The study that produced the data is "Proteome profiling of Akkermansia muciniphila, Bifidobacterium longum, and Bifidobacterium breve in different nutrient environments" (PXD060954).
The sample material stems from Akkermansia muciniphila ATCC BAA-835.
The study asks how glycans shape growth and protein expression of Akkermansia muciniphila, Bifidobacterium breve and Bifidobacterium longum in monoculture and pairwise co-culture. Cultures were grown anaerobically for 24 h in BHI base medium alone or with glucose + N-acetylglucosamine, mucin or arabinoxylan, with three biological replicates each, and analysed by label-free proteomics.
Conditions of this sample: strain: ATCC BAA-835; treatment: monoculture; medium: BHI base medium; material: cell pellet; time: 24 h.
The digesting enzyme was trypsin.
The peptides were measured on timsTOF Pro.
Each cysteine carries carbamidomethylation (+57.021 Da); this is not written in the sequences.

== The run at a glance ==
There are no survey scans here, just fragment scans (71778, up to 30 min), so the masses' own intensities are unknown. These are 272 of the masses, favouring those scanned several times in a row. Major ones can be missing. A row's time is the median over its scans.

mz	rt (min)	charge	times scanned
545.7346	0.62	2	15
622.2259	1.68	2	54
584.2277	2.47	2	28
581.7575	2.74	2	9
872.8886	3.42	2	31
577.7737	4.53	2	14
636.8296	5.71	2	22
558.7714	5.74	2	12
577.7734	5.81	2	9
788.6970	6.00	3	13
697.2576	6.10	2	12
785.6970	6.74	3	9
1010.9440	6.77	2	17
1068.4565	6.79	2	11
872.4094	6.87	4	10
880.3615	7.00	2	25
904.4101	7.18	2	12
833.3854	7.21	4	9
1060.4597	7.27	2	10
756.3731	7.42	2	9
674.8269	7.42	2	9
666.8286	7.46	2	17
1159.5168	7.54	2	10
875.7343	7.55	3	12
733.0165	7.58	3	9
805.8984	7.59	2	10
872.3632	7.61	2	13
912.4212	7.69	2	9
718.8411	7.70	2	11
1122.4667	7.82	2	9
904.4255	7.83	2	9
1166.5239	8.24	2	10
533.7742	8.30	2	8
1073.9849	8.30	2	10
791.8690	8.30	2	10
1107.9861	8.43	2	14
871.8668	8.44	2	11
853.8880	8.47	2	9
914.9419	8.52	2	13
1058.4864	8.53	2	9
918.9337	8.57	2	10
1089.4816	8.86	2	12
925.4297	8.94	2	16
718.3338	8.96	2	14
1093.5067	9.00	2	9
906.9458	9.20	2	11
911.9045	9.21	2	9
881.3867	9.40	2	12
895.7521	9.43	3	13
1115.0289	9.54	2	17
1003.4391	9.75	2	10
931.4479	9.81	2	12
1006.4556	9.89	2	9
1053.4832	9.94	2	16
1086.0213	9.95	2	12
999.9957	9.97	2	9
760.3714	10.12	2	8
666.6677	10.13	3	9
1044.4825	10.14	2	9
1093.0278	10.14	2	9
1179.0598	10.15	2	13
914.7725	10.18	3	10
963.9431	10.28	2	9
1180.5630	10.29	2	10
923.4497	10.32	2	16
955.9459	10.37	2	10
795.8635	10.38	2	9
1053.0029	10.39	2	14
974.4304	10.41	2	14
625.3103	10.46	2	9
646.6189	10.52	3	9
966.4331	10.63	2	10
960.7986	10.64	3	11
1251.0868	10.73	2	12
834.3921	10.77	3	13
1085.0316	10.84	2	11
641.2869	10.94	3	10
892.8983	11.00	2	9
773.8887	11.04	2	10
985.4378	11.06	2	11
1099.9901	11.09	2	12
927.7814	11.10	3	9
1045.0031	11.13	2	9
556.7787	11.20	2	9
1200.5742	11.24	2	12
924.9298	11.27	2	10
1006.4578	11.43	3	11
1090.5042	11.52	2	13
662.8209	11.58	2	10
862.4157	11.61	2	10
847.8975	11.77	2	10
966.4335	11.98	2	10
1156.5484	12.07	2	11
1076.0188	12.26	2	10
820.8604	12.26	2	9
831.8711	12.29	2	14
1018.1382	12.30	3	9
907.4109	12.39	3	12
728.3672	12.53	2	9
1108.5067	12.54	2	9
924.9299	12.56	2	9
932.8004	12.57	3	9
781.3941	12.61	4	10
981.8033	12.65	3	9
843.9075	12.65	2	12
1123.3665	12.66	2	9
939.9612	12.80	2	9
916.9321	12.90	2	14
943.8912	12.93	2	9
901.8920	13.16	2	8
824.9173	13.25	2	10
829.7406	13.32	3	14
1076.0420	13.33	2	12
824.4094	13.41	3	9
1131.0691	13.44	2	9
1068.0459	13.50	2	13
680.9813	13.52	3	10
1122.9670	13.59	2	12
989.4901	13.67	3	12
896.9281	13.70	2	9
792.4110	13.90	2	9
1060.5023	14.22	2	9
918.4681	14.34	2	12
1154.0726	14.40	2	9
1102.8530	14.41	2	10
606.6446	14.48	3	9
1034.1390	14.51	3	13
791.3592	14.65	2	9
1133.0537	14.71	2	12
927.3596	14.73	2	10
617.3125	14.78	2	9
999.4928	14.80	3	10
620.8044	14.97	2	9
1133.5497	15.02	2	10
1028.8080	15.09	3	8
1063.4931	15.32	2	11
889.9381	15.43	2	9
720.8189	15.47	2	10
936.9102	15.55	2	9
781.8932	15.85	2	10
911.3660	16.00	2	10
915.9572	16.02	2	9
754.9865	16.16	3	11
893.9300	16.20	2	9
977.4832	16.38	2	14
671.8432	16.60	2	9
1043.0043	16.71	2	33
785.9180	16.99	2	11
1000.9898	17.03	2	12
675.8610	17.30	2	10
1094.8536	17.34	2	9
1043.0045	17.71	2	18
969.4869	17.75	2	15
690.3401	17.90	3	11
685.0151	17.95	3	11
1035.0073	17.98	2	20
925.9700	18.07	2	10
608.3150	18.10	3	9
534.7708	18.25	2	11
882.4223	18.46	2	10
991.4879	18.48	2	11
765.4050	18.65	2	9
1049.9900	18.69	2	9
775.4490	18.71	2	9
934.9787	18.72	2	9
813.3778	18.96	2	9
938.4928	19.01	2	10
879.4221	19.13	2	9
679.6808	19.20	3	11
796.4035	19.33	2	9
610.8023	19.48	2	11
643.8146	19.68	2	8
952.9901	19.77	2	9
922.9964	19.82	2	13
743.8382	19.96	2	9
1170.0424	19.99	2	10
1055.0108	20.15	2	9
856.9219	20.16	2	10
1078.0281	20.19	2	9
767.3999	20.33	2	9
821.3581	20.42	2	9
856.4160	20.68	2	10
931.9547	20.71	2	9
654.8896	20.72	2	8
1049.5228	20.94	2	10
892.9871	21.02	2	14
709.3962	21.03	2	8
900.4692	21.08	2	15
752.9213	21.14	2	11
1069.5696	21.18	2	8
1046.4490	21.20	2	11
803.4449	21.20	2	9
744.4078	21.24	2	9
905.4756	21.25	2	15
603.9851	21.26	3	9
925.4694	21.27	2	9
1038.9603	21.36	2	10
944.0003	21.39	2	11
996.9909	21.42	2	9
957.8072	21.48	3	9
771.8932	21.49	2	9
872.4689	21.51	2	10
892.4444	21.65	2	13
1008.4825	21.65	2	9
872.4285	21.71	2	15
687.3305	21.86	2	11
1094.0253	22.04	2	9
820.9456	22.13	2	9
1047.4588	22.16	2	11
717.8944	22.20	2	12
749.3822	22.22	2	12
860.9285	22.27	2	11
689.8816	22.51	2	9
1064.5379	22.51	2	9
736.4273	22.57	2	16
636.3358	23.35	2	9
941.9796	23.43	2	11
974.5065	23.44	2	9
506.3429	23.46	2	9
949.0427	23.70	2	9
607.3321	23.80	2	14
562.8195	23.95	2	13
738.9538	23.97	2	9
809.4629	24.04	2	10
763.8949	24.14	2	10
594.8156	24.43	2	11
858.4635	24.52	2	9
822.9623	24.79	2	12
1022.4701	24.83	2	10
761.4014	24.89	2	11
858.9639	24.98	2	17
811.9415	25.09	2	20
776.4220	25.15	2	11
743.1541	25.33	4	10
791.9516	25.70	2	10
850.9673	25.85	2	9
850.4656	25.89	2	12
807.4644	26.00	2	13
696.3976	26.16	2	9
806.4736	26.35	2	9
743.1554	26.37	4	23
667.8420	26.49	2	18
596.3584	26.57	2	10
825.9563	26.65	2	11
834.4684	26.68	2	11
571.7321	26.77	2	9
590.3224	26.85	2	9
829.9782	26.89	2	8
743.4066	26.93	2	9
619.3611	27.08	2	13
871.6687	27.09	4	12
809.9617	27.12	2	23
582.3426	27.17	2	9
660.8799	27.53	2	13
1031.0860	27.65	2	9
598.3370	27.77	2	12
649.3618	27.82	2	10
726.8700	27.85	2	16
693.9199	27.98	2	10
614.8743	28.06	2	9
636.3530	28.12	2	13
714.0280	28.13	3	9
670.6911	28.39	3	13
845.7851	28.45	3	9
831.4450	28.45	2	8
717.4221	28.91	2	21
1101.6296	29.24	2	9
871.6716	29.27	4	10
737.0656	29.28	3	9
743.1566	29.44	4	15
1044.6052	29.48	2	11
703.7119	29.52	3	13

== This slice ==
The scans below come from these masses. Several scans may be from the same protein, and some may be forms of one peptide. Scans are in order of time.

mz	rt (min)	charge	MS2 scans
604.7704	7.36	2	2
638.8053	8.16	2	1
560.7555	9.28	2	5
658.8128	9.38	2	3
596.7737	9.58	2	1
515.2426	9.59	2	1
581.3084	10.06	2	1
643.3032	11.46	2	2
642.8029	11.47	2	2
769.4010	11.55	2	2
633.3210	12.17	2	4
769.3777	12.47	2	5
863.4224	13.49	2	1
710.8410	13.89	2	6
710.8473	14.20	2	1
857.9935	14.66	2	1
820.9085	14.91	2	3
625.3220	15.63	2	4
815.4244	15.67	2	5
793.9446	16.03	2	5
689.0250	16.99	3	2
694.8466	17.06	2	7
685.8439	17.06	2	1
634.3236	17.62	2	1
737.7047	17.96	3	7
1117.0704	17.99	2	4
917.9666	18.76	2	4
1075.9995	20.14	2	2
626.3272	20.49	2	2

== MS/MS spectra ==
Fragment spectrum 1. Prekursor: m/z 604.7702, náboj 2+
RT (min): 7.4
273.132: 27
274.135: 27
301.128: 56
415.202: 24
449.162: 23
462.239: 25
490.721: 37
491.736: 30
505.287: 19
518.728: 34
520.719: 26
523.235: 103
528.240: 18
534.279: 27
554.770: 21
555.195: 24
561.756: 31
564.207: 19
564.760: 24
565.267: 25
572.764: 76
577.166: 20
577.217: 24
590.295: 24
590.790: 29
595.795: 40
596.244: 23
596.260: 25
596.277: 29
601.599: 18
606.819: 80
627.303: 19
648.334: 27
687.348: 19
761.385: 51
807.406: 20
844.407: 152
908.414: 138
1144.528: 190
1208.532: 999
Ion assignments: 761.385 y7+, 908.414 y8+ +M(+15.99), 523.235 y9++ +H, 301.128 b2+ +YH, 577.217 b4+ +M(+15.99)E, 273.132 a2+, 596.260 p-NH3++, 1208.532 p+
Rank 1: YHM(+15.99)EEGSALR (strong)
Protein: Outer membrane autotransporter barrel domain protein (Amuc_1537, B2ULH1)

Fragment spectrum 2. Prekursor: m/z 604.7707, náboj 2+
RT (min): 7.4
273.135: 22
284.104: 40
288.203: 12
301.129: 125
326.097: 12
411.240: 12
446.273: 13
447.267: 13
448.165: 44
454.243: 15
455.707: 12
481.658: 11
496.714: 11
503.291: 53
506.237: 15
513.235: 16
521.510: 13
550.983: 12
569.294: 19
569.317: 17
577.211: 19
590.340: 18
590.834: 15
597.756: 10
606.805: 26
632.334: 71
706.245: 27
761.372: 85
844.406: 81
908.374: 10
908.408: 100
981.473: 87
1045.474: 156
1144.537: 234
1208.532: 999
Same precursor as scan 1 and at about the same time. Shared peaks include that scan's b2+, b4+, y7+ and y8+.
Ion assignments: 288.203 y2+ +LR, 446.273 y4+ +SA, 503.291 y5+ +G, 632.334 y6+ +E, 761.372 y7+ +E, 908.408 y8+ +M(+15.99), 1045.474 y9+ +H, 301.129 b2+ +YH, 448.165 b3+ +M(+15.99), 577.211 b4+ +E, 706.245 b5+ +E, 981.473 y9-CH4SO+, 273.135 a2+, 1208.532 p+
Rank 1: YHM(+15.99)EEGSALR (very strong)
Protein: Outer membrane autotransporter barrel domain protein (Amuc_1537, B2ULH1)

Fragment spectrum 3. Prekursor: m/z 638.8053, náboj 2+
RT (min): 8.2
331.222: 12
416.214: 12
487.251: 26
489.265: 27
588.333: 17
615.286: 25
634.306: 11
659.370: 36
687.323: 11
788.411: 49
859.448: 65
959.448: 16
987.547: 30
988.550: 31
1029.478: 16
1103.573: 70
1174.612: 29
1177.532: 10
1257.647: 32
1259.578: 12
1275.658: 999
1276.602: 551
Ion assignments: 331.222 y2+ +RR, 634.306 y5+ +MGD, 1177.532 y10+, 1276.602 p+
Rank 1: VNVSQDMGDRR (strong)
Protein: Outer membrane autotransporter barrel domain protein (Amuc_1537, B2ULH1)
Probable second peptide in the scan: TADKAEAVGDAVK (2+), giving 416.214 b4+, 487.251 b5+, 489.265 y5+, 588.333 y6+, 659.370 y7+, 788.411 y8+, 859.448 y9+, 987.547 y10+, 1029.478 b11+

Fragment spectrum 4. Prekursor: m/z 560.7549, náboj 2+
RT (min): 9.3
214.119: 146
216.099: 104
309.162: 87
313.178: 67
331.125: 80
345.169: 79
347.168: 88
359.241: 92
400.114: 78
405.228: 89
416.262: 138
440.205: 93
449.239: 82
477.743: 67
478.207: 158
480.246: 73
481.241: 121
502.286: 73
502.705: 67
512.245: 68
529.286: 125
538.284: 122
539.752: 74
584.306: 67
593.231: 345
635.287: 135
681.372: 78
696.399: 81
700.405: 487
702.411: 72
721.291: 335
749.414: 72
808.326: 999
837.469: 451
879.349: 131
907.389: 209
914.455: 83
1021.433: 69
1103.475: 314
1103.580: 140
Ion assignments: 347.168 y3+ +GDR, 478.207 y4+ +M, 593.231 y5+ +D, 721.291 y6+ +Q, 808.326 y7+ +S, 907.389 y8+ +V, 1021.433 y9+ +N, 214.119 b2+ +VN, 502.705 y9-NH3++, 331.125 int. SQD
Rank 1: VNVSQDMGDR (very strong)
Protein: Outer membrane autotransporter barrel domain protein (Amuc_1537, B2ULH1)
Probable second peptide in the scan: GGGIHGQVGAIR (2+), giving 359.241 y3+, 416.262 y4+, 700.405 y7+, 837.469 y8+

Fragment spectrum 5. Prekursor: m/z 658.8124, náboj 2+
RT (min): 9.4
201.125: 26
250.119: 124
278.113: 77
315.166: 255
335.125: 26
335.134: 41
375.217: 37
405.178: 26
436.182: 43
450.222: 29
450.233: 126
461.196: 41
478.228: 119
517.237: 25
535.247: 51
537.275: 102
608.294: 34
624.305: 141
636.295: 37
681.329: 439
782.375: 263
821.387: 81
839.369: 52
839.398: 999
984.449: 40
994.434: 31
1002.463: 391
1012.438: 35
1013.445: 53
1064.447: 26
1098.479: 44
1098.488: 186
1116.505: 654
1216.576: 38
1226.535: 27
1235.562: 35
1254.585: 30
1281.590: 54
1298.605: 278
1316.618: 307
Ion assignments: 537.275 y4+, 624.305 y5+ +S, 681.329 y6+ +G, 782.375 y7+ +T, 839.398 y8+ +G, 1002.463 y9+ +Y, 1116.505 y10+ +N, 608.294 y11++ +V, 201.125 b2+ +TV, 315.166 b3+ +N, 478.228 b4+ +Y, 535.247 b5+ +G, 636.295 b6+ +T, 821.387 y8-H2O+, 984.449 y9-H2O+, 1098.488 y10-H2O+, 461.196 b4-NH3+, 517.237 b5-H2O+, 450.233 a4+, 1316.618 p+, 250.119 int. NY-CO, 278.113 int. NY, 335.134 int. NYG, 436.182 int. NYGT
Rank 1: TVNYGTGSYQAR (very strong)
Protein: Outer membrane autotransporter barrel domain protein (Amuc_1537, B2ULH1)

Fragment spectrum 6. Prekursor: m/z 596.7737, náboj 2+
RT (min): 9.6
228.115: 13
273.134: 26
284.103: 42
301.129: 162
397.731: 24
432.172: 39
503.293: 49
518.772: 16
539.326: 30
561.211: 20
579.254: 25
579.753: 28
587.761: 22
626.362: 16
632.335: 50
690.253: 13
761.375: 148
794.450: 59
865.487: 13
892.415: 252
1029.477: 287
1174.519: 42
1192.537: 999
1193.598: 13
Compared with scan 1, the neutral mass is about 15.99 Da lighter. Shared peaks include scan 1's b2+ and y7+. Shifted by that mass: that scan's b4+ to 561.211, y8+ to 892.415.
Ion assignments: 503.293 y5+, 632.335 y6+ +E, 761.375 y7+ +E, 892.415 y8+ +M, 1029.477 y9+ +H, 301.129 b2+ +YH, 432.172 b3+ +M, 561.211 b4+ +E, 690.253 b5+ +E, 273.134 a2+, 1192.537 p+
Rank 1: YHMEEGSALR (very strong)
Protein: Outer membrane autotransporter barrel domain protein (Amuc_1537, B2ULH1)

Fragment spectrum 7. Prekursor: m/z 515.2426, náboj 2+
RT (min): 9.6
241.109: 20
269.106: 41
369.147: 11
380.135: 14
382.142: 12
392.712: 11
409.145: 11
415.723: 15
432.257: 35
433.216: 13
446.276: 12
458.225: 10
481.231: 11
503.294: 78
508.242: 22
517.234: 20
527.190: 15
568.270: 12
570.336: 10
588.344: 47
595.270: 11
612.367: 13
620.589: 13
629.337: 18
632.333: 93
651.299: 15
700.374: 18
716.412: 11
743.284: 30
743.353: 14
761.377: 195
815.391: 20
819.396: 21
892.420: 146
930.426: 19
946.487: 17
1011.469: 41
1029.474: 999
Against scan 6, the neutral mass is about 163.06 Da lighter. Shared peaks include that scan's y5+, y6+, y7+ and y8+. Moved by the same mass: that scan's b3+ to 269.106 (b2+ here), b5+ to 527.190 (b4+ here).
Ion assignments: 446.276 y4+, 503.294 y5+ +G, 632.333 y6+ +E, 761.377 y7+ +E, 892.420 y8+ +M, 269.106 b2+ +HM, 527.190 b4+ +EE, 380.135 b3-H2O+, 241.109 a2+, 1029.474 p+
Rank 1: HMEEGSALR (very strong)
Protein: Outer membrane autotransporter barrel domain protein (Amuc_1537, B2ULH1)

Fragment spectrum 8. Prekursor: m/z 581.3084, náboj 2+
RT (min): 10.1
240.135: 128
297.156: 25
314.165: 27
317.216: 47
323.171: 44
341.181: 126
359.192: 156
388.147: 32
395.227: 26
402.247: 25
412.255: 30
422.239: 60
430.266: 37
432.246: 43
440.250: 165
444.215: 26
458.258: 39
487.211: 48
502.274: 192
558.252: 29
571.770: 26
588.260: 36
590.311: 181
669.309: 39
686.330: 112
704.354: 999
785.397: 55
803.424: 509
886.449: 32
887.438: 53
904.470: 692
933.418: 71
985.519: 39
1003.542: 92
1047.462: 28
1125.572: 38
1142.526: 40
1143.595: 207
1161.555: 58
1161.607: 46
Ion assignments: 317.216 y3+ +VAK, 432.246 y4+ +D, 590.311 y6+ +SA, 704.354 y7+ +N, 803.424 y8+ +V, 904.470 y9+ +T, 1003.542 y10+ +V, 502.274 y10++, 359.192 b4+, 458.258 b5+ +V, 886.449 y9-H2O+, 887.438 y9-NH3+, 985.519 y10-H2O+, 240.135 b3-H2O+, 341.181 b4-H2O+, 440.250 b5-H2O+, 430.266 a5+, 1161.607 p+, 388.147 int. NSAD
Rank 1: GTVTVNSADVAK (very strong)
Protein: Outer membrane autotransporter barrel domain protein (Amuc_1537, B2ULH1)

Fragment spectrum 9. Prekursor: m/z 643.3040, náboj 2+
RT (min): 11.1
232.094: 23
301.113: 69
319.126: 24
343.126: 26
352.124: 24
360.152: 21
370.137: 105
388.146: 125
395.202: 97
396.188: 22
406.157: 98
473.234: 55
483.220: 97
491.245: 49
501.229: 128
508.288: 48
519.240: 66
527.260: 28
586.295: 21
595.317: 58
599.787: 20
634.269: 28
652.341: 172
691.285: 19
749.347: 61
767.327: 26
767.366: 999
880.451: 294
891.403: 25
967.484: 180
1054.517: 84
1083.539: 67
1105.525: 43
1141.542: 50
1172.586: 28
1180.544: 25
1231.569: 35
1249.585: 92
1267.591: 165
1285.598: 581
Ion assignments: 395.202 y3+ +GYR, 508.288 y4+ +I, 595.317 y5+ +S, 652.341 y6+ +G, 767.366 y7+ +N(+0.98), 880.451 y8+ +I, 967.484 y9+ +S, 1054.517 y10+ +S, 1141.542 y11+ +S, 599.787 y12++ +G, 232.094 b3+ +SGS, 319.126 b4+ +S, 406.157 b5+ +S, 519.240 b6+ +I, 634.269 b7+ +N(+0.98), 691.285 b8+ +G, 891.403 b10+ +SI, 1180.544 y12-H2O+, 301.113 b4-H2O+, 388.146 b5-H2O+, 501.229 b6-H2O+, 491.245 a6+, 1285.598 p+
Rank 1: SGSSSIN(+0.98)GSIGYR (very strong)
Protein: Outer membrane autotransporter barrel domain protein (Amuc_1537, B2ULH1)

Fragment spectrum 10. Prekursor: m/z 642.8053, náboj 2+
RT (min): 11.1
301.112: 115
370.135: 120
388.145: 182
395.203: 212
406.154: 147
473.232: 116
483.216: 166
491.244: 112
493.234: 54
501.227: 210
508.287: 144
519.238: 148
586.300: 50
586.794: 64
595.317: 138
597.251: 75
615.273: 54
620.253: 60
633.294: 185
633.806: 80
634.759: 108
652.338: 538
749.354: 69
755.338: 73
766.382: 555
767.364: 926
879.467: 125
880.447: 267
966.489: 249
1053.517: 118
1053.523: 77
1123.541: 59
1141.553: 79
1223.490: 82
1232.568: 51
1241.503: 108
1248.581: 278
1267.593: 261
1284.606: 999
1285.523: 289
Against scan 9, this peptide measures about 1.00 Da lighter. Recurring here: scan 9's b5+, b6+, y3+, y4+, y5+ and y6+. Shifted by that mass: scan 9's y7+ to 766.382, y8+ to 879.467, y9+ to 966.489, y10+ to 1053.523.
Ion assignments: 395.203 y3+ +GYR, 508.287 y4+ +I, 595.317 y5+ +S, 652.338 y6+ +G, 766.382 y7+ +N, 879.467 y8+ +I, 966.489 y9+ +S, 1053.523 y10+ +S, 406.154 b5+, 519.238 b6+ +I, 749.354 y7-NH3+, 1123.541 y11-NH3+, 301.112 b4-H2O+, 388.145 b5-H2O+, 501.227 b6-H2O+, 615.273 b7-H2O+, 491.244 a6+, 633.806 p-H2O++, 1284.606 p+
Rank 1: SGSSSINGSIGYR (strong)
Protein: Outer membrane autotransporter barrel domain protein (Amuc_1537, B2ULH1)

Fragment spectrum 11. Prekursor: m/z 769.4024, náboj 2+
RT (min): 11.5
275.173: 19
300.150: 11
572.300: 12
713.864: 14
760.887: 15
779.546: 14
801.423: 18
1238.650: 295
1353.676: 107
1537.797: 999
Ion assignments: 275.173 y3+ +GAK, 1238.650 y11+, 1353.676 y12+ +D, 300.150 b3+ +LAD, 760.887 p-NH3++, 1537.797 p+
Rank 1: LADPSYTRPVYGAK (weak)
Protein: Outer membrane autotransporter barrel domain protein (Amuc_1537, B2ULH1), if the peptide is right

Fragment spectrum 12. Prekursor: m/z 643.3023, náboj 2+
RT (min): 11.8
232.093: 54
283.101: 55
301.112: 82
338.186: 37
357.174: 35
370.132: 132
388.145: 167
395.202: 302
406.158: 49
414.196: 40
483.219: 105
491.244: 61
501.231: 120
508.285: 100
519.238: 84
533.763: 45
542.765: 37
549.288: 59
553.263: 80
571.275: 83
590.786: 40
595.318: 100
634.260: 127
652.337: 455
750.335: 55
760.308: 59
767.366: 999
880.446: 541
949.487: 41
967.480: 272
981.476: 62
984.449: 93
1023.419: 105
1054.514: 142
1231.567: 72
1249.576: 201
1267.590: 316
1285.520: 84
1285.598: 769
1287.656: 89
Same precursor as scan 9. Shared peaks include that scan's y3+, y4+, y5+, y6+, y7+, y8+, y9+ and y10+.
Ion assignments: 395.202 y3+ +GYR, 508.285 y4+ +I, 595.318 y5+ +S, 652.337 y6+ +G, 767.366 y7+ +N(+0.98), 880.446 y8+ +I, 967.480 y9+ +S, 1054.514 y10+ +S, 571.275 y11++ +S, 232.093 b3+ +SGS, 406.158 b5+ +SS, 519.238 b6+ +I, 634.260 b7+ +N(+0.98), 750.335 y7-NH3+, 590.786 y12-H2O++, 301.112 b4-H2O+, 388.145 b5-H2O+, 501.231 b6-H2O+, 760.308 b9-H2O+, 491.244 a6+, 1285.598 p+
Rank 1: SGSSSIN(+0.98)GSIGYR (very strong)
Protein: Outer membrane autotransporter barrel domain protein (Amuc_1537, B2ULH1)

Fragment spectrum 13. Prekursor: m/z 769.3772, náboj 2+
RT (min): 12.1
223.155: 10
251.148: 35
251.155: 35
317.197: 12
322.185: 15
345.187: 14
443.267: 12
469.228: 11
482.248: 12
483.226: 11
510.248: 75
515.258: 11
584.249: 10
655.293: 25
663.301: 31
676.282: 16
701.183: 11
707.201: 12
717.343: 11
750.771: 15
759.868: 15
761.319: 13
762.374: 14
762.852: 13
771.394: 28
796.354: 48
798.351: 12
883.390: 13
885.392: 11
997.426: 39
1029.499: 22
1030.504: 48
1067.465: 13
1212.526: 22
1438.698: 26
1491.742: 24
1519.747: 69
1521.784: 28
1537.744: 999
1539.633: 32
Ion assignments: 317.197 y3+ +AAR, 796.354 y8+, 883.390 y9+ +S, 997.426 y10+ +N, 1212.526 y12+ +SQ, 663.301 y13++ +L, 1438.698 y14+ +L
Rank 1: VLLSQNSGDYSGAAR (strong)
Protein: Outer membrane autotransporter barrel domain protein (Amuc_1537, B2ULH1)

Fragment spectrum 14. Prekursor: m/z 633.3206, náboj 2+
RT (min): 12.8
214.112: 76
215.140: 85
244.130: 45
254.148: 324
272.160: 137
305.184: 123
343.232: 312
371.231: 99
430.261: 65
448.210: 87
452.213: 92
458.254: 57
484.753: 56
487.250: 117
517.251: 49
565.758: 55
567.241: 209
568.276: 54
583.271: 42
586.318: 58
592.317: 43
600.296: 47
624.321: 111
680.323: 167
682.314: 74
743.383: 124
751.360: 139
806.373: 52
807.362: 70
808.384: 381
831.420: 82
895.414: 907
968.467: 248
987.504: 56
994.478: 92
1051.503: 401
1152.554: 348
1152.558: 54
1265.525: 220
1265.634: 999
Ion assignments: 305.184 y3+ +TGK, 452.213 y4+ +M(+15.99), 567.241 y5+ +D, 680.323 y6+ +L, 751.360 y7+ +A, 808.384 y8+ +G, 895.414 y9+ +S, 448.210 y9++, 994.478 y10+ +V, 1051.503 y11+ +G, 1152.558 y12+ +T, 215.140 b2+ +LT, 272.160 b3+ +G, 371.231 b4+ +V, 458.254 b5+ +S, 586.318 b7+ +GA, 831.420 y9-CH4SO+, 987.504 y11-CH4SO+, 517.251 y11-H2O++, 568.276 y12-NH3++, 254.148 b3-H2O+, 343.232 a4+, 430.261 a5+, 624.321 p-H2O++, 1265.634 p+, 244.130 int. GVS
Rank 1: LTGVSGALDM(+15.99)TGK (very strong)
Protein: Outer membrane autotransporter barrel domain protein (Amuc_1537, B2ULH1)

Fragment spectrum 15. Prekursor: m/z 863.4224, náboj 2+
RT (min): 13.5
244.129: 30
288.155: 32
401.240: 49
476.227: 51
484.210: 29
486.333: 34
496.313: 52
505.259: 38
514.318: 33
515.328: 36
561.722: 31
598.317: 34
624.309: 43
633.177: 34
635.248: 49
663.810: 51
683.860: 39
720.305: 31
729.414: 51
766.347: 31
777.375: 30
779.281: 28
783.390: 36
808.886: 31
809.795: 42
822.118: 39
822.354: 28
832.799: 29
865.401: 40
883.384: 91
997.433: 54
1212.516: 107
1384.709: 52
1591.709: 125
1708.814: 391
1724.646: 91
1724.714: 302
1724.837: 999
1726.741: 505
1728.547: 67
Compared with scan 13, the neutral mass is about 188.09 Da heavier. Recurring here: scan 13's y9+, y10+ and y12+.
Ion assignments: 624.309 y6+, 883.384 y9+ +SGD, 997.433 y10+ +N, 1212.516 y12+ +SQ, 288.155 b3+ +TSV, 401.240 b4+ +L, 514.318 b5+ +L, 729.414 b7+ +SQ, 496.313 b5-H2O+
Rank 1: TSVLLSQNSGDYSGAAR (strong)
Protein: Outer membrane autotransporter barrel domain protein (Amuc_1537, B2ULH1)

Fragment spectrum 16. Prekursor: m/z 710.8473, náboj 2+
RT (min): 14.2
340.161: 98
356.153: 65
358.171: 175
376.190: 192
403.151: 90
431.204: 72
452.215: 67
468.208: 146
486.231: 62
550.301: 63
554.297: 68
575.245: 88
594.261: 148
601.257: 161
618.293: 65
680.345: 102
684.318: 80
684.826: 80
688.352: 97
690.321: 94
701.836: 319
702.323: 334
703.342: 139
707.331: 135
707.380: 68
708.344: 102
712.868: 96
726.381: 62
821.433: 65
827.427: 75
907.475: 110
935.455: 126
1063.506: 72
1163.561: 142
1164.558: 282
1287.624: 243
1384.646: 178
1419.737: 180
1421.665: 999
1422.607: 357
Ion assignments: 376.190 y3+ +NSR, 594.261 y4+ +W(+31.99), 935.455 y7+ +DIL, 1063.506 y9+ +GA, 1164.558 y10+ +T, 618.293 y11++ +A, 358.171 b4+, 486.231 b6+ +GA, 601.257 b7+ +D, 827.427 b9+ +IL, 690.321 y5-NH3+, 340.161 b4-H2O+, 701.836 p-H2O++, 702.323 p-NH3++
Rank 1: NAATGADILW(+31.99)NSR (moderate) / NAATGADLLW(+31.99)NSR (very weak)
Protein: Outer membrane autotransporter barrel domain protein (Amuc_1537, B2ULH1)

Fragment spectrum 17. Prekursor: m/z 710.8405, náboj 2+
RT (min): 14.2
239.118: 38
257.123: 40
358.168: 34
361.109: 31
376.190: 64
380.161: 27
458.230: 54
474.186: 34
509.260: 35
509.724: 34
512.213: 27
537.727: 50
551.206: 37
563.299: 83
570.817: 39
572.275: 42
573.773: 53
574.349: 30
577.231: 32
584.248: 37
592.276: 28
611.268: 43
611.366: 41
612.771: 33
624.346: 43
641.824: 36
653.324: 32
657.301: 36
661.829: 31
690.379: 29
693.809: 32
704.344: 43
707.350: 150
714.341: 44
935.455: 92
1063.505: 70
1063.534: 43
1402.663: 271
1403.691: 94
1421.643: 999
Ion assignments: 376.190 y3+ +NSR, 707.350 y5+ +LW(+31.99), 935.455 y7+ +DI, 1063.505 y9+ +GA, 257.123 b3+ +NAA, 358.168 b4+ +T, 714.341 b8+, 577.231 y4-NH3+, 573.773 y10-H2O++, 239.118 b3-H2O+
Rank 1: NAATGADILW(+31.99)NSR (very weak) / NAATGADLLW(+31.99)NSR (very weak)
Protein: Outer membrane autotransporter barrel domain protein (Amuc_1537, B2ULH1), if the peptide is right

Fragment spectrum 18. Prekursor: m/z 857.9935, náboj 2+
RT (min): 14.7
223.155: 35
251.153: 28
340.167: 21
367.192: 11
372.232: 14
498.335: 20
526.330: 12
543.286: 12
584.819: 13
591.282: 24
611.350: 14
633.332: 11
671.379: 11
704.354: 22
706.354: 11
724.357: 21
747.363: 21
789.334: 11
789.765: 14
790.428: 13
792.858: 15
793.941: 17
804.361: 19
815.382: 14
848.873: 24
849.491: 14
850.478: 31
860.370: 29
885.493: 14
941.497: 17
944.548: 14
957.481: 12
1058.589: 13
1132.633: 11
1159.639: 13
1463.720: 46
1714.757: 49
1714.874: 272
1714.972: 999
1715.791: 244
Ion assignments: 944.548 y9+, 1132.633 y11+ +ST, 793.941 y17++, 526.330 b6+, 1058.589 b12+, 671.379 b15++ +LGI, 498.335 a6+, 849.491 p-NH3++, 1714.972 p+
Rank 1: KLAAAAGSTVTSLGIAQR (strong)
Protein: Outer membrane autotransporter barrel domain protein (Amuc_1537, B2ULH1)

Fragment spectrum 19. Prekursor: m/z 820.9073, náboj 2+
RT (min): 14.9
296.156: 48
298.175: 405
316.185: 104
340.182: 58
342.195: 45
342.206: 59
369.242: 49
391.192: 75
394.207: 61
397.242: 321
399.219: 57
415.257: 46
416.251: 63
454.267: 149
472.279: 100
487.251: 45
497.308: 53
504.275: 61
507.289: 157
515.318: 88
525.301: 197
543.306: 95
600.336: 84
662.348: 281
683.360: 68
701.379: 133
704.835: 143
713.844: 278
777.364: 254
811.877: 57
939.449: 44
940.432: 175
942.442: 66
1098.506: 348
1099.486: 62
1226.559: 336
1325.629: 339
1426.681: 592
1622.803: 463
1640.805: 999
Ion assignments: 391.192 y3+ +TDR, 504.275 y4+ +L, 662.348 y6+ +GT, 777.364 y7+ +N(+0.98), 940.432 y8+ +Y, 1098.506 y10+ +GT, 1226.559 y12+ +GA, 1325.629 y13+ +V, 1426.681 y14+ +T, 713.844 y14++, 316.185 b3+ +TLT, 415.257 b4+ +V, 472.279 b5+ +G, 543.306 b6+ +A, 600.336 b7+ +G, 701.379 b8+ +T, 487.251 y4-NH3+, 704.835 y14-H2O++, 298.175 b3-H2O+, 397.242 b4-H2O+, 454.267 b5-H2O+, 525.301 b6-H2O+, 683.360 b8-H2O+, 515.318 a6+, 1640.805 p+
Rank 1: TLTVGAGTYN(+0.98)GTLTDR (very strong)
Protein: Outer membrane autotransporter barrel domain protein (Amuc_1537, B2ULH1)

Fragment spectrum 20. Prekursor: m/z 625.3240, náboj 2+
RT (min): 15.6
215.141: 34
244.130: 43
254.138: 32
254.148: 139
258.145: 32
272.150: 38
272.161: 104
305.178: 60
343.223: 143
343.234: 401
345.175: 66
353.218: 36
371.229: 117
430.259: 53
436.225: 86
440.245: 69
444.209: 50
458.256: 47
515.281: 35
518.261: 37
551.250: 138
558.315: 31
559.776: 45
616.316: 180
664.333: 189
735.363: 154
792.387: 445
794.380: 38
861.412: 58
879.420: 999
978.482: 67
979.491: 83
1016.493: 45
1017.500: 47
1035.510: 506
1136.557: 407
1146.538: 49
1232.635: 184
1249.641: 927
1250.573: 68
Compared with scan 14, the neutral mass is about 15.99 Da lighter. Recurring here: that scan's b2+, b3+, b4+, b5+ and y3+. Shifted by that mass: scan 14's y4+ to 436.225, y5+ to 551.250, y6+ to 664.333, y7+ to 735.363, y8+ to 792.387.
Ion assignments: 305.178 y3+ +TGK, 436.225 y4+ +M, 551.250 y5+ +D, 664.333 y6+ +L, 735.363 y7+ +A, 792.387 y8+ +G, 879.420 y9+ +S, 978.482 y10+ +V, 1035.510 y11+ +G, 518.261 y11++, 1136.557 y12+ +T, 215.141 b2+ +LT, 272.161 b3+ +G, 371.229 b4+ +V, 458.256 b5+ +S, 515.281 b6+ +G, 861.412 y9-H2O+, 1017.500 y11-H2O+, 559.776 y12-H2O++, 254.148 b3-H2O+, 353.218 b4-H2O+, 440.245 b5-H2O+, 343.234 a4+, 616.316 p-H2O++, 1249.641 p+, 244.130 int. GVS, 258.145 int. TGV, 345.175 int. TGVS, 979.491 y10+ isotope
Rank 1: LTGVSGALDMTGK (very strong)
Protein: Outer membrane autotransporter barrel domain protein (Amuc_1537, B2ULH1)

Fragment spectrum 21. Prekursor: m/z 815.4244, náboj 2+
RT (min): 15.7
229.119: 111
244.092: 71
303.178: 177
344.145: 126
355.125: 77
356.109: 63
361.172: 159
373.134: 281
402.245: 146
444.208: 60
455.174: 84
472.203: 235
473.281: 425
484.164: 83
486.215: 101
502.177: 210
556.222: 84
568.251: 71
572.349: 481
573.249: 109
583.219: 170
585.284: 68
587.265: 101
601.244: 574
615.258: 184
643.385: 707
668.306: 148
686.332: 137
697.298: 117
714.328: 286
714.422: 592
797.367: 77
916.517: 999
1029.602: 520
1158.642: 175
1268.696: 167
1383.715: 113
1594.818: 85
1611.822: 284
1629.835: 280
Ion assignments: 303.178 y3+ +GAR, 402.245 y4+ +V, 473.281 y5+ +A, 572.349 y6+ +V, 643.385 y7+ +A, 714.422 y8+ +A, 916.517 y10+ +TT, 1029.602 y11+ +L, 1158.642 y12+ +E, 229.119 b2+ +VE, 344.145 b3+ +D, 472.203 b4+ +Q, 601.244 b5+ +E, 714.328 b6+ +L, 1268.696 y13-H2O+, 1383.715 y14-H2O+, 455.174 b4-NH3+, 697.298 b6-NH3+, 797.367 b7-H2O+, 444.208 a4+, 573.249 a5+, 686.332 a6+, 1629.835 p+, 244.092 int. DQ, 355.125 int. EDQ-H2O, 373.134 int. EDQ, 486.215 int. DQEL, 502.177 int. EDQE
Rank 1: VEDQELTTAAVAVGAR (very strong)
Protein: Outer membrane autotransporter barrel domain protein (Amuc_1537, B2ULH1)

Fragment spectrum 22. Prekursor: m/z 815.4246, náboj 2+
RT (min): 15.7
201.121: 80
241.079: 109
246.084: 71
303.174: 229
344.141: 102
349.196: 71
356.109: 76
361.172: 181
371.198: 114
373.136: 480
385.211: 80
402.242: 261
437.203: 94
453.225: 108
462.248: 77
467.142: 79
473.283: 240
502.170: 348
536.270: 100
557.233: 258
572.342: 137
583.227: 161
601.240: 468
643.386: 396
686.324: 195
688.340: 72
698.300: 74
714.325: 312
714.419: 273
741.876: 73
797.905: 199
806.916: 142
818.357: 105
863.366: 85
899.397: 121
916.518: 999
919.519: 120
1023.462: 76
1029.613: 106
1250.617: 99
Same precursor as scan 21 and at about the same time. The peaks in common include scan 21's y3+, y4+, y5+, y6+, y7+, y8+, y10+ and y11+.
Ion assignments: 303.174 y3+ +GAR, 402.242 y4+ +V, 473.283 y5+ +A, 572.342 y6+ +V, 643.386 y7+ +A, 714.419 y8+ +A, 916.518 y10+ +TT, 1029.613 y11+ +L, 344.141 b3+ +VED, 601.240 b5+ +QE, 714.325 b6+ +L, 385.211 y4-NH3+, 349.196 y8-NH3++, 583.227 b5-H2O+, 899.397 b8-NH3+, 201.121 a2+, 686.324 a6+, 806.916 p-NH3++, 502.170 int. EDQE
Rank 1: VEDQELTTAAVAVGAR (very strong)
Protein: Outer membrane autotransporter barrel domain protein (Amuc_1537, B2ULH1)

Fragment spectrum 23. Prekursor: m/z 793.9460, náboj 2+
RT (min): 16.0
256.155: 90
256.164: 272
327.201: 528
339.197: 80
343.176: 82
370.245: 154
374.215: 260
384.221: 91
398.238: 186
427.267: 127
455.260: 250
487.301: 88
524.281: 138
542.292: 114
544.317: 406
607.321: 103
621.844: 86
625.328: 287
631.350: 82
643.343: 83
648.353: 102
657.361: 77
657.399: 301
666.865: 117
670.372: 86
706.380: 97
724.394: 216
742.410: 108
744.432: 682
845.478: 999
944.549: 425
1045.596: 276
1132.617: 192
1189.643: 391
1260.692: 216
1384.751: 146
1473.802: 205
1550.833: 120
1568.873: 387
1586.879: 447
Against scan 18, this peptide measures about 128.10 Da lighter. Recurring here: that scan's y9+ and y11+. Shifted by that mass: that scan's b6+ to 398.238 (b5+ here).
Ion assignments: 374.215 y3+ +AQR, 487.301 y4+ +I, 544.317 y5+ +G, 657.399 y6+ +L, 744.432 y7+ +S, 845.478 y8+ +T, 944.549 y9+ +V, 1045.596 y10+ +T, 1132.617 y11+ +S, 1189.643 y12+ +G, 1260.692 y13+ +A, 1473.802 y16+ +AAA, 256.164 b3+ +LAA, 327.201 b4+ +A, 398.238 b5+ +A, 455.260 b6+ +G, 542.292 b7+ +S, 643.343 b8+ +T, 742.410 b9+ +V, 621.844 y13-H2O++, 657.361 y14-H2O++, 1384.751 y15-H2O+, 524.281 b7-H2O+, 625.328 b8-H2O+, 724.394 b9-H2O+, 370.245 a5+, 427.267 a6+, 1586.879 p+
Rank 1: LAAAAGSTVTSLGIAQR (very strong)
Protein: Outer membrane autotransporter barrel domain protein (Amuc_1537, B2ULH1)

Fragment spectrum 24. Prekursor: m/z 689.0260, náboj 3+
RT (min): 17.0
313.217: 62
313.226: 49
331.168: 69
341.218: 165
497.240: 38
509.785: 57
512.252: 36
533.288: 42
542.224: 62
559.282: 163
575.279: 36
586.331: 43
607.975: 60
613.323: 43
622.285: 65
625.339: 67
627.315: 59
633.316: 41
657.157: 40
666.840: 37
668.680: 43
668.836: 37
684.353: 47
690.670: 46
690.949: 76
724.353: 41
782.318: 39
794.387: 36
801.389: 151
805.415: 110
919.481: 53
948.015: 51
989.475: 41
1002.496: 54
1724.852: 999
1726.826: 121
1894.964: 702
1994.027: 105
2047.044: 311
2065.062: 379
Ion assignments: 559.282 y5+, 801.389 y8+ +NGA, 805.415 y16++, 1724.852 y17+ +N(+0.98), 919.481 y18++ +I, 1894.964 y19+ +G, 1994.027 y20+ +V, 341.218 b4+, 2065.062 p+
Rank 1: AVGIN(+0.98)GTTLHVSLNGAPEASR (moderate)
Protein: Outer membrane autotransporter barrel domain protein (Amuc_1537, B2ULH1), if the peptide is right

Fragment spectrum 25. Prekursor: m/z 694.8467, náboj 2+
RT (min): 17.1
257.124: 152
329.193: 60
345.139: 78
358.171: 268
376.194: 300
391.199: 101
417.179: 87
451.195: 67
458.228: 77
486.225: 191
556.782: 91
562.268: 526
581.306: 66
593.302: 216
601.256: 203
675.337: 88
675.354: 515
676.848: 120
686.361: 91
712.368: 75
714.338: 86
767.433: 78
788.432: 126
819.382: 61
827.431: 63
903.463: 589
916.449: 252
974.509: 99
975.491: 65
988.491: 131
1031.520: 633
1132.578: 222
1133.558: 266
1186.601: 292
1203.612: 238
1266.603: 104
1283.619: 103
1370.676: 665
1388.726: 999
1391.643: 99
Ion assignments: 376.194 y3+ +NSR, 562.268 y4+ +W, 675.354 y5+ +L, 788.432 y6+ +I, 903.463 y7+ +D, 974.509 y8+ +A, 1031.520 y9+ +G, 1132.578 y10+ +T, 1203.612 y11+ +A, 257.124 b3+ +NAA, 358.171 b4+ +T, 486.225 b6+ +GA, 601.256 b7+ +D, 714.338 b8+ +I, 827.431 b9+ +L, 1186.601 y11-NH3+, 593.302 y11-H2O++, 345.139 int. TGAD
Rank 1: NAATGADILWNSR (weak) / NAATGADLLWNSR (weak)
Protein: Outer membrane autotransporter barrel domain protein (Amuc_1537, B2ULH1)

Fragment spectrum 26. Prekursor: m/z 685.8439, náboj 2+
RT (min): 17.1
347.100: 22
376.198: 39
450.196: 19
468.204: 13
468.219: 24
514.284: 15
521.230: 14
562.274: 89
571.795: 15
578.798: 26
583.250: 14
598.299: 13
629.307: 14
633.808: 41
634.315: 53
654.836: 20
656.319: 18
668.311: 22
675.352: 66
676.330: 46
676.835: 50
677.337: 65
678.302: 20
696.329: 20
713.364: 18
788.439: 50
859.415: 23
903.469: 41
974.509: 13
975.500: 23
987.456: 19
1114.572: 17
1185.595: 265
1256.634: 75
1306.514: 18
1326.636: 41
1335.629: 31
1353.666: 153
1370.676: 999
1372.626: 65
Ion assignments: 376.198 y3+ +NSR, 562.274 y4+ +W, 675.352 y5+ +L, 788.439 y6+ +I, 903.469 y7+ +D, 974.509 y8+ +A, 1114.572 y10+ +T(-18.01)G, 1185.595 y11+ +A, 1256.634 y12+ +A, 468.219 b6+, 583.250 b7+ +D, 696.329 b8+ +I, 676.835 p-H2O++, 677.337 p-NH3++, 1370.676 p+
Rank 1: NAAT(-18.01)GADILWNSR (moderate) / NAAT(-18.01)GADLLWNSR (very weak)
Protein: Outer membrane autotransporter barrel domain protein (Amuc_1537, B2ULH1)

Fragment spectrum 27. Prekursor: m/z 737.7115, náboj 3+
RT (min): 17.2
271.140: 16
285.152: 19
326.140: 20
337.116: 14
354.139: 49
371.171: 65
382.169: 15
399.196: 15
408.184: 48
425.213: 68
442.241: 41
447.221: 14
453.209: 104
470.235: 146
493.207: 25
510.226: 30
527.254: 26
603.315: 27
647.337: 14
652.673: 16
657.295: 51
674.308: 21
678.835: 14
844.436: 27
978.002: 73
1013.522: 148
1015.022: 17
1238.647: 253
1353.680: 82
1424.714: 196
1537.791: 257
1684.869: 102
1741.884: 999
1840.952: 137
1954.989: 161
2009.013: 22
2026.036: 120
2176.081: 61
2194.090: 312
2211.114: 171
Ion assignments: 1238.647 y11+, 1353.680 y12+ +D, 1424.714 y13+ +A, 1537.791 y14+ +L, 1684.869 y15+ +F, 1741.884 y16+ +G, 1840.952 y17+ +V, 1954.989 y18+ +N, 978.002 y18++, 2026.036 y19+ +A, 1013.522 y19++, 371.171 b4+, 470.235 b5+ +V, 527.254 b6+ +G, 2009.013 y19-NH3+, 354.139 b4-NH3+, 453.209 b5-NH3+, 510.226 b6-NH3+, 657.295 b7-NH3+, 442.241 a5+, 2211.114 p+, 271.140 int. NVG, 447.221 int. FLAD
Rank 1: GQANVGFLADPSYTRPVYGAK (strong)
Protein: Outer membrane autotransporter barrel domain protein (Amuc_1537, B2ULH1)

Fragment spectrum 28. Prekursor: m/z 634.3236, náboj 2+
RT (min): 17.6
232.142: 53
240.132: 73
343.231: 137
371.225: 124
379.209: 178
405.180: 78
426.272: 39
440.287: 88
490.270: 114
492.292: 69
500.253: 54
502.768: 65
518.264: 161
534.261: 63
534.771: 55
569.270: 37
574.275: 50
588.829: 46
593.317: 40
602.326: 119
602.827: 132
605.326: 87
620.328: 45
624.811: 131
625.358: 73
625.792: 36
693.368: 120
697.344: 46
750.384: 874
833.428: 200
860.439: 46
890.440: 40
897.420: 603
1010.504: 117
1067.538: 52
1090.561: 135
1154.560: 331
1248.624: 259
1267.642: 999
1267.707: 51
Ion assignments: 232.142 y2+ +GR, 379.209 y3+ +F, 492.292 y4+ +I, 693.368 y6+ +SN, 750.384 y7+ +G, 897.420 y8+ +M(+15.99), 1010.504 y9+ +L, 1067.538 y10+ +G, 534.261 y10++, 1154.560 y11+ +S, 371.225 b4+, 518.264 b5+ +M(+15.99), 833.428 y8-CH4SO+, 1090.561 y11-CH4SO+, 569.270 y11-NH3++, 240.132 b3-H2O+, 500.253 b5-H2O+, 343.231 a4+, 490.270 a5+, 602.326 p-CH4SO++, 1267.642 p+, 405.180 int. SGLM(+15.99), 602.827 p-CH4SO++ isotope
Rank 1: LSGLM(+15.99)GSNIFGR (very strong)
Protein: Outer membrane autotransporter barrel domain protein (Amuc_1537, B2ULH1)

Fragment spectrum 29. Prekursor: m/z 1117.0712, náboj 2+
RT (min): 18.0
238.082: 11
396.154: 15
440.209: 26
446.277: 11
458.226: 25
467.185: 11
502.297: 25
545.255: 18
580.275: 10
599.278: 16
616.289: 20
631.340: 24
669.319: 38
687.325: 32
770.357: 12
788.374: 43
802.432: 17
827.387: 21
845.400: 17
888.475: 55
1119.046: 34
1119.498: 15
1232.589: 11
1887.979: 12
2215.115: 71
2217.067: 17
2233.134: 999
Ion assignments: 502.297 y6+, 631.340 y7+ +E, 888.475 y10+ +SGL, 458.226 b5+, 545.255 b6+ +S, 616.289 b7+ +A, 687.325 b8+ +A, 788.374 b9+ +T, 845.400 b10+ +G, 440.209 b5-H2O+, 669.319 b8-H2O+, 770.357 b9-H2O+, 827.387 b10-H2O+, 2233.134 p+
Rank 1: EGSALSAATGSVNTVSGLEGGGALK (strong)
Protein: Outer membrane autotransporter barrel domain protein (Amuc_1537, B2ULH1)

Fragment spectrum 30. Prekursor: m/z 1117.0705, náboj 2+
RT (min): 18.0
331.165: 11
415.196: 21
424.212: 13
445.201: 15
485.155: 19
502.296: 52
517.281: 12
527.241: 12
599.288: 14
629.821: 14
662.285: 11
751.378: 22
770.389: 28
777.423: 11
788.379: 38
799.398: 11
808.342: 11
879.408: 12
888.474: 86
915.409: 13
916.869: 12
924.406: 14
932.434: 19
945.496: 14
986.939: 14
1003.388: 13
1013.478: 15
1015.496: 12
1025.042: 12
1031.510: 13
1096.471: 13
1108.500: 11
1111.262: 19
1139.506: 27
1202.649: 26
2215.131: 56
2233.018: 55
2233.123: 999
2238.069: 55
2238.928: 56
Same precursor as scan 29 and at about the same time. The peaks in common include scan 29's b9+, y6+ and y10+.
Ion assignments: 502.296 y6+, 888.474 y10+, 1202.649 y13+ +NTV, 788.379 b9+, 932.434 b11+ +GS, 1031.510 b12+ +V, 527.241 b6-H2O+, 1013.478 b12-H2O+, 2233.123 p+
Rank 1: EGSALSAATGSVNTVSGLEGGGALK (weak)
Protein: Outer membrane autotransporter barrel domain protein (Amuc_1537, B2ULH1), if the peptide is right

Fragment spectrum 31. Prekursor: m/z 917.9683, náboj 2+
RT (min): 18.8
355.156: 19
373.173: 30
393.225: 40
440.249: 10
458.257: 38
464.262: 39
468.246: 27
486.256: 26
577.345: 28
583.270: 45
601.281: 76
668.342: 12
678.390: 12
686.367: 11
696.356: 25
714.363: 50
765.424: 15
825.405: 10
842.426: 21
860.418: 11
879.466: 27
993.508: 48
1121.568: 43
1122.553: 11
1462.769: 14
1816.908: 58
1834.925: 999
Ion assignments: 393.225 y3+ +FAR, 464.262 y4+ +A, 577.345 y5+ +L, 678.390 y6+ +T, 765.424 y7+ +S, 879.466 y8+ +N, 993.508 y9+ +N, 1121.568 y10+ +Q, 1462.769 y13+ +IDI, 373.173 b4+, 486.256 b5+ +I, 601.281 b6+ +D, 714.363 b7+ +I, 842.426 b8+ +Q, 355.156 b4-H2O+, 468.246 b5-H2O+, 583.270 b6-H2O+, 696.356 b7-H2O+, 825.405 b8-NH3+, 458.257 a5+, 686.367 a7+, 1834.925 p+
Rank 1: LGDSIDIQNNSTLAFAR (very strong)
Protein: Outer membrane autotransporter barrel domain protein (Amuc_1537, B2ULH1)

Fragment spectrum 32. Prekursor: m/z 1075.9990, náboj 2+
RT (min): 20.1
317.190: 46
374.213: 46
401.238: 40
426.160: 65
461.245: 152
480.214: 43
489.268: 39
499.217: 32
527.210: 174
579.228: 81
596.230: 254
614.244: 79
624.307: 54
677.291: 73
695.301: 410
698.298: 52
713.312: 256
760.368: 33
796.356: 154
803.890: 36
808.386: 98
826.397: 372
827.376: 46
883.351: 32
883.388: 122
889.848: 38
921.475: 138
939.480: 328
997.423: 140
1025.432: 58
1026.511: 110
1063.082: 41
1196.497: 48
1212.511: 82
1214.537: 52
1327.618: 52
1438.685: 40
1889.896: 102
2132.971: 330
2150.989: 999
Compared with scan 15, the neutral mass is about 425.15 Da heavier. Shared peaks include scan 15's y6+, y9+, y10+ and y12+. Moved by the same mass: scan 15's b3+ to 713.312 (b6+ here), b4+ to 826.397 (b7+ here), b5+ to 939.480 (b8+ here).
Ion assignments: 317.190 y3+ +AAR, 374.213 y4+ +G, 461.245 y5+ +S, 624.307 y6+ +Y, 796.356 y8+ +GD, 883.388 y9+ +S, 997.423 y10+ +N, 499.217 y10++, 1212.511 y12+ +SQ, 1438.685 y14+ +LL, 426.160 b3+ +DFY, 527.210 b4+ +T, 614.244 b5+ +S, 713.312 b6+ +V, 826.397 b7+ +L, 939.480 b8+ +L, 1026.511 b9+ +S, 760.368 y15-H2O++, 803.890 y16-H2O++, 596.230 b5-H2O+, 695.301 b6-H2O+, 808.386 b7-H2O+, 921.475 b8-H2O+, 2150.989 p+, 401.238 int. TSVL
Rank 1: DFYTSVLLSQNSGDYSGAAR (very strong)
Protein: Outer membrane autotransporter barrel domain protein (Amuc_1537, B2ULH1)

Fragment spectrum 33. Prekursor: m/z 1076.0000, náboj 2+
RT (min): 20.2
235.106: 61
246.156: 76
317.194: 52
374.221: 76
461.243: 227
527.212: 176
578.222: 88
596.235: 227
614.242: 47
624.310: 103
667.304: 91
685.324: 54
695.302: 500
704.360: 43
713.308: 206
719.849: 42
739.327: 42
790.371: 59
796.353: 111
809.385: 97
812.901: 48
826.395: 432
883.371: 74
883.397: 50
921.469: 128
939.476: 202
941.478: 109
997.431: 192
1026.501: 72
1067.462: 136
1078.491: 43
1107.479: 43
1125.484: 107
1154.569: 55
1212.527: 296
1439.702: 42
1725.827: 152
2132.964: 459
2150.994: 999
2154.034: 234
The same precursor as scan 32 and at about the same time. Recurring here: scan 32's y3+, y4+, y5+, y6+, y8+, y9+, y10+ and y12+.
Ion assignments: 246.156 y2+ +AR, 317.194 y3+ +A, 374.221 y4+ +G, 461.243 y5+ +S, 624.310 y6+ +Y, 739.327 y7+ +D, 796.353 y8+ +G, 883.397 y9+ +S, 997.431 y10+ +N, 1125.484 y11+ +Q, 1212.527 y12+ +S, 719.849 y14++ +LL, 812.901 y16++ +SV, 1725.827 y17+ +T, 527.212 b4+, 614.242 b5+ +S, 713.308 b6+ +V, 826.395 b7+ +L, 939.476 b8+ +L, 1026.501 b9+ +S, 1154.569 b10+ +Q, 1107.479 y11-H2O+, 596.235 b5-H2O+, 695.302 b6-H2O+, 921.469 b8-H2O+, 235.106 a2+, 2150.994 p+
Rank 1: DFYTSVLLSQNSGDYSGAAR (very strong)
Protein: Outer membrane autotransporter barrel domain protein (Amuc_1537, B2ULH1)

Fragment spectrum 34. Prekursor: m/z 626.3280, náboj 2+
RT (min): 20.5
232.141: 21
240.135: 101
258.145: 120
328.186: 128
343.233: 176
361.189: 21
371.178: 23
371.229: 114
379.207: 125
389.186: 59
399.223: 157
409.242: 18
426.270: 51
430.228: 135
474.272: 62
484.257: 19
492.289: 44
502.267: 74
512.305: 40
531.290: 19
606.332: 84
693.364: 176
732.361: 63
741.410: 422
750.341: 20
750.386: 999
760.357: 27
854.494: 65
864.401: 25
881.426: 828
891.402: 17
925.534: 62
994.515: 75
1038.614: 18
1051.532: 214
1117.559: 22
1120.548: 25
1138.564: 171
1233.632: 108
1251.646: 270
Compared with scan 28, this peptide measures about 15.99 Da lighter. Recurring here: that scan's b4+, y2+, y3+, y4+, y6+ and y7+. Shifted by that mass: scan 28's b5+ to 502.267, y8+ to 881.426, y9+ to 994.515, y10+ to 1051.532, y11+ to 1138.564.
Ion assignments: 232.141 y2+ +GR, 379.207 y3+ +F, 492.289 y4+ +I, 606.332 y5+ +N, 693.364 y6+ +S, 750.386 y7+ +G, 881.426 y8+ +M, 994.515 y9+ +L, 1051.532 y10+ +G, 1138.564 y11+ +S, 258.145 b3+ +LSG, 371.229 b4+ +L, 502.267 b5+ +M, 760.357 b8+ +GSN, 864.401 y8-NH3+, 1120.548 y11-H2O+, 240.135 b3-H2O+, 484.257 b5-H2O+, 343.233 a4+, 474.272 a5+, 1251.646 p+, 389.186 int. SGLM
Rank 1: LSGLMGSNIFGR (very strong)
Protein: Outer membrane autotransporter barrel domain protein (Amuc_1537, B2ULH1)
Probable second peptide in the scan: DVLAIPTIPGEK (2+), giving 328.186 b3+, 399.223 b4+, 430.228 y4+, 512.305 b5+, 741.410 y7+, 854.494 y8+, 925.534 y9+, 1038.614 y10+

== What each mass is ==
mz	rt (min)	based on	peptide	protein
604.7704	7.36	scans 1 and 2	YHM(+15.99)EEGSALR	Outer membrane autotransporter barrel domain protein (B2ULH1)
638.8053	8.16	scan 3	VNVSQDMGDRR	Outer membrane autotransporter barrel domain protein (B2ULH1)
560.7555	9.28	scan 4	VNVSQDMGDR	Outer membrane autotransporter barrel domain protein (B2ULH1)
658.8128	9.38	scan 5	TVNYGTGSYQAR	Outer membrane autotransporter barrel domain protein (B2ULH1)
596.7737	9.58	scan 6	YHMEEGSALR	Outer membrane autotransporter barrel domain protein (B2ULH1)
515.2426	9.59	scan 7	HMEEGSALR	Outer membrane autotransporter barrel domain protein (B2ULH1)
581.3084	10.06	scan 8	GTVTVNSADVAK	Outer membrane autotransporter barrel domain protein (B2ULH1)
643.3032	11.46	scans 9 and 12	SGSSSIN(+0.98)GSIGYR	Outer membrane autotransporter barrel domain protein (B2ULH1)
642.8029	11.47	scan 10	SGSSSINGSIGYR	Outer membrane autotransporter barrel domain protein (B2ULH1)
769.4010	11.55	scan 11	LADPSYTRPVYGAK (uncertain)	Outer membrane autotransporter barrel domain protein (B2ULH1), if the peptide is right
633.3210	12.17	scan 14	LTGVSGALDM(+15.99)TGK	Outer membrane autotransporter barrel domain protein (B2ULH1)
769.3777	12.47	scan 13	VLLSQNSGDYSGAAR	Outer membrane autotransporter barrel domain protein (B2ULH1)
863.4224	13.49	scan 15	TSVLLSQNSGDYSGAAR	Outer membrane autotransporter barrel domain protein (B2ULH1)
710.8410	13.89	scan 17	NAATGADILW(+31.99)NSR (only a guess)	Outer membrane autotransporter barrel domain protein (B2ULH1), if the peptide is right
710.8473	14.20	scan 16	NAATGADILW(+31.99)NSR (I or L uncertain)	Outer membrane autotransporter barrel domain protein (B2ULH1)
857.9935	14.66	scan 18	KLAAAAGSTVTSLGIAQR	Outer membrane autotransporter barrel domain protein (B2ULH1)
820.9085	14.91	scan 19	TLTVGAGTYN(+0.98)GTLTDR	Outer membrane autotransporter barrel domain protein (B2ULH1)
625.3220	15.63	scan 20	LTGVSGALDMTGK	Outer membrane autotransporter barrel domain protein (B2ULH1)
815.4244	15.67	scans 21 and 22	VEDQELTTAAVAVGAR	Outer membrane autotransporter barrel domain protein (B2ULH1)
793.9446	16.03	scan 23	LAAAAGSTVTSLGIAQR	Outer membrane autotransporter barrel domain protein (B2ULH1)
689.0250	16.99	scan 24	AVGIN(+0.98)GTTLHVSLNGAPEASR (uncertain)	Outer membrane autotransporter barrel domain protein (B2ULH1), if the peptide is right
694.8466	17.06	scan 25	NAATGADILWNSR (I or L uncertain)	Outer membrane autotransporter barrel domain protein (B2ULH1)
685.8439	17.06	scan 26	NAAT(-18.01)GADILWNSR (I or L uncertain)	Outer membrane autotransporter barrel domain protein (B2ULH1)
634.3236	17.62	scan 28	LSGLM(+15.99)GSNIFGR	Outer membrane autotransporter barrel domain protein (B2ULH1)
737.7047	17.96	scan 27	GQANVGFLADPSYTRPVYGAK	Outer membrane autotransporter barrel domain protein (B2ULH1)
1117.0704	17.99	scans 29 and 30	EGSALSAATGSVNTVSGLEGGGALK	Outer membrane autotransporter barrel domain protein (B2ULH1)
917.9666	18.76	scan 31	LGDSIDIQNNSTLAFAR	Outer membrane autotransporter barrel domain protein (B2ULH1)
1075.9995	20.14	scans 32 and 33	DFYTSVLLSQNSGDYSGAAR	Outer membrane autotransporter barrel domain protein (B2ULH1)
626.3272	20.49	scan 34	LSGLMGSNIFGR	Outer membrane autotransporter barrel domain protein (B2ULH1)

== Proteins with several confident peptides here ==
- Scans 1, 2, 3, 4, 5, 6, 7, 8, 9, 10, 12, 13, 14, 15, 16, 18, 19, 20, 21, 22, 23, 25, 26, 27, 28, 29, 31, 32, 33 and 34: 20 peptides of Outer membrane autotransporter barrel domain protein (Amuc_1537, B2ULH1). These scans cover residues 1459-1474, 1976-2004, 2179-2191, 2531-2555, 2780-2840, 2971-2982, 3039-3066, 3074-3105 and 3137-3149 of its 3152 residues. Scans 11, 17, 24 and 30 may belong here too.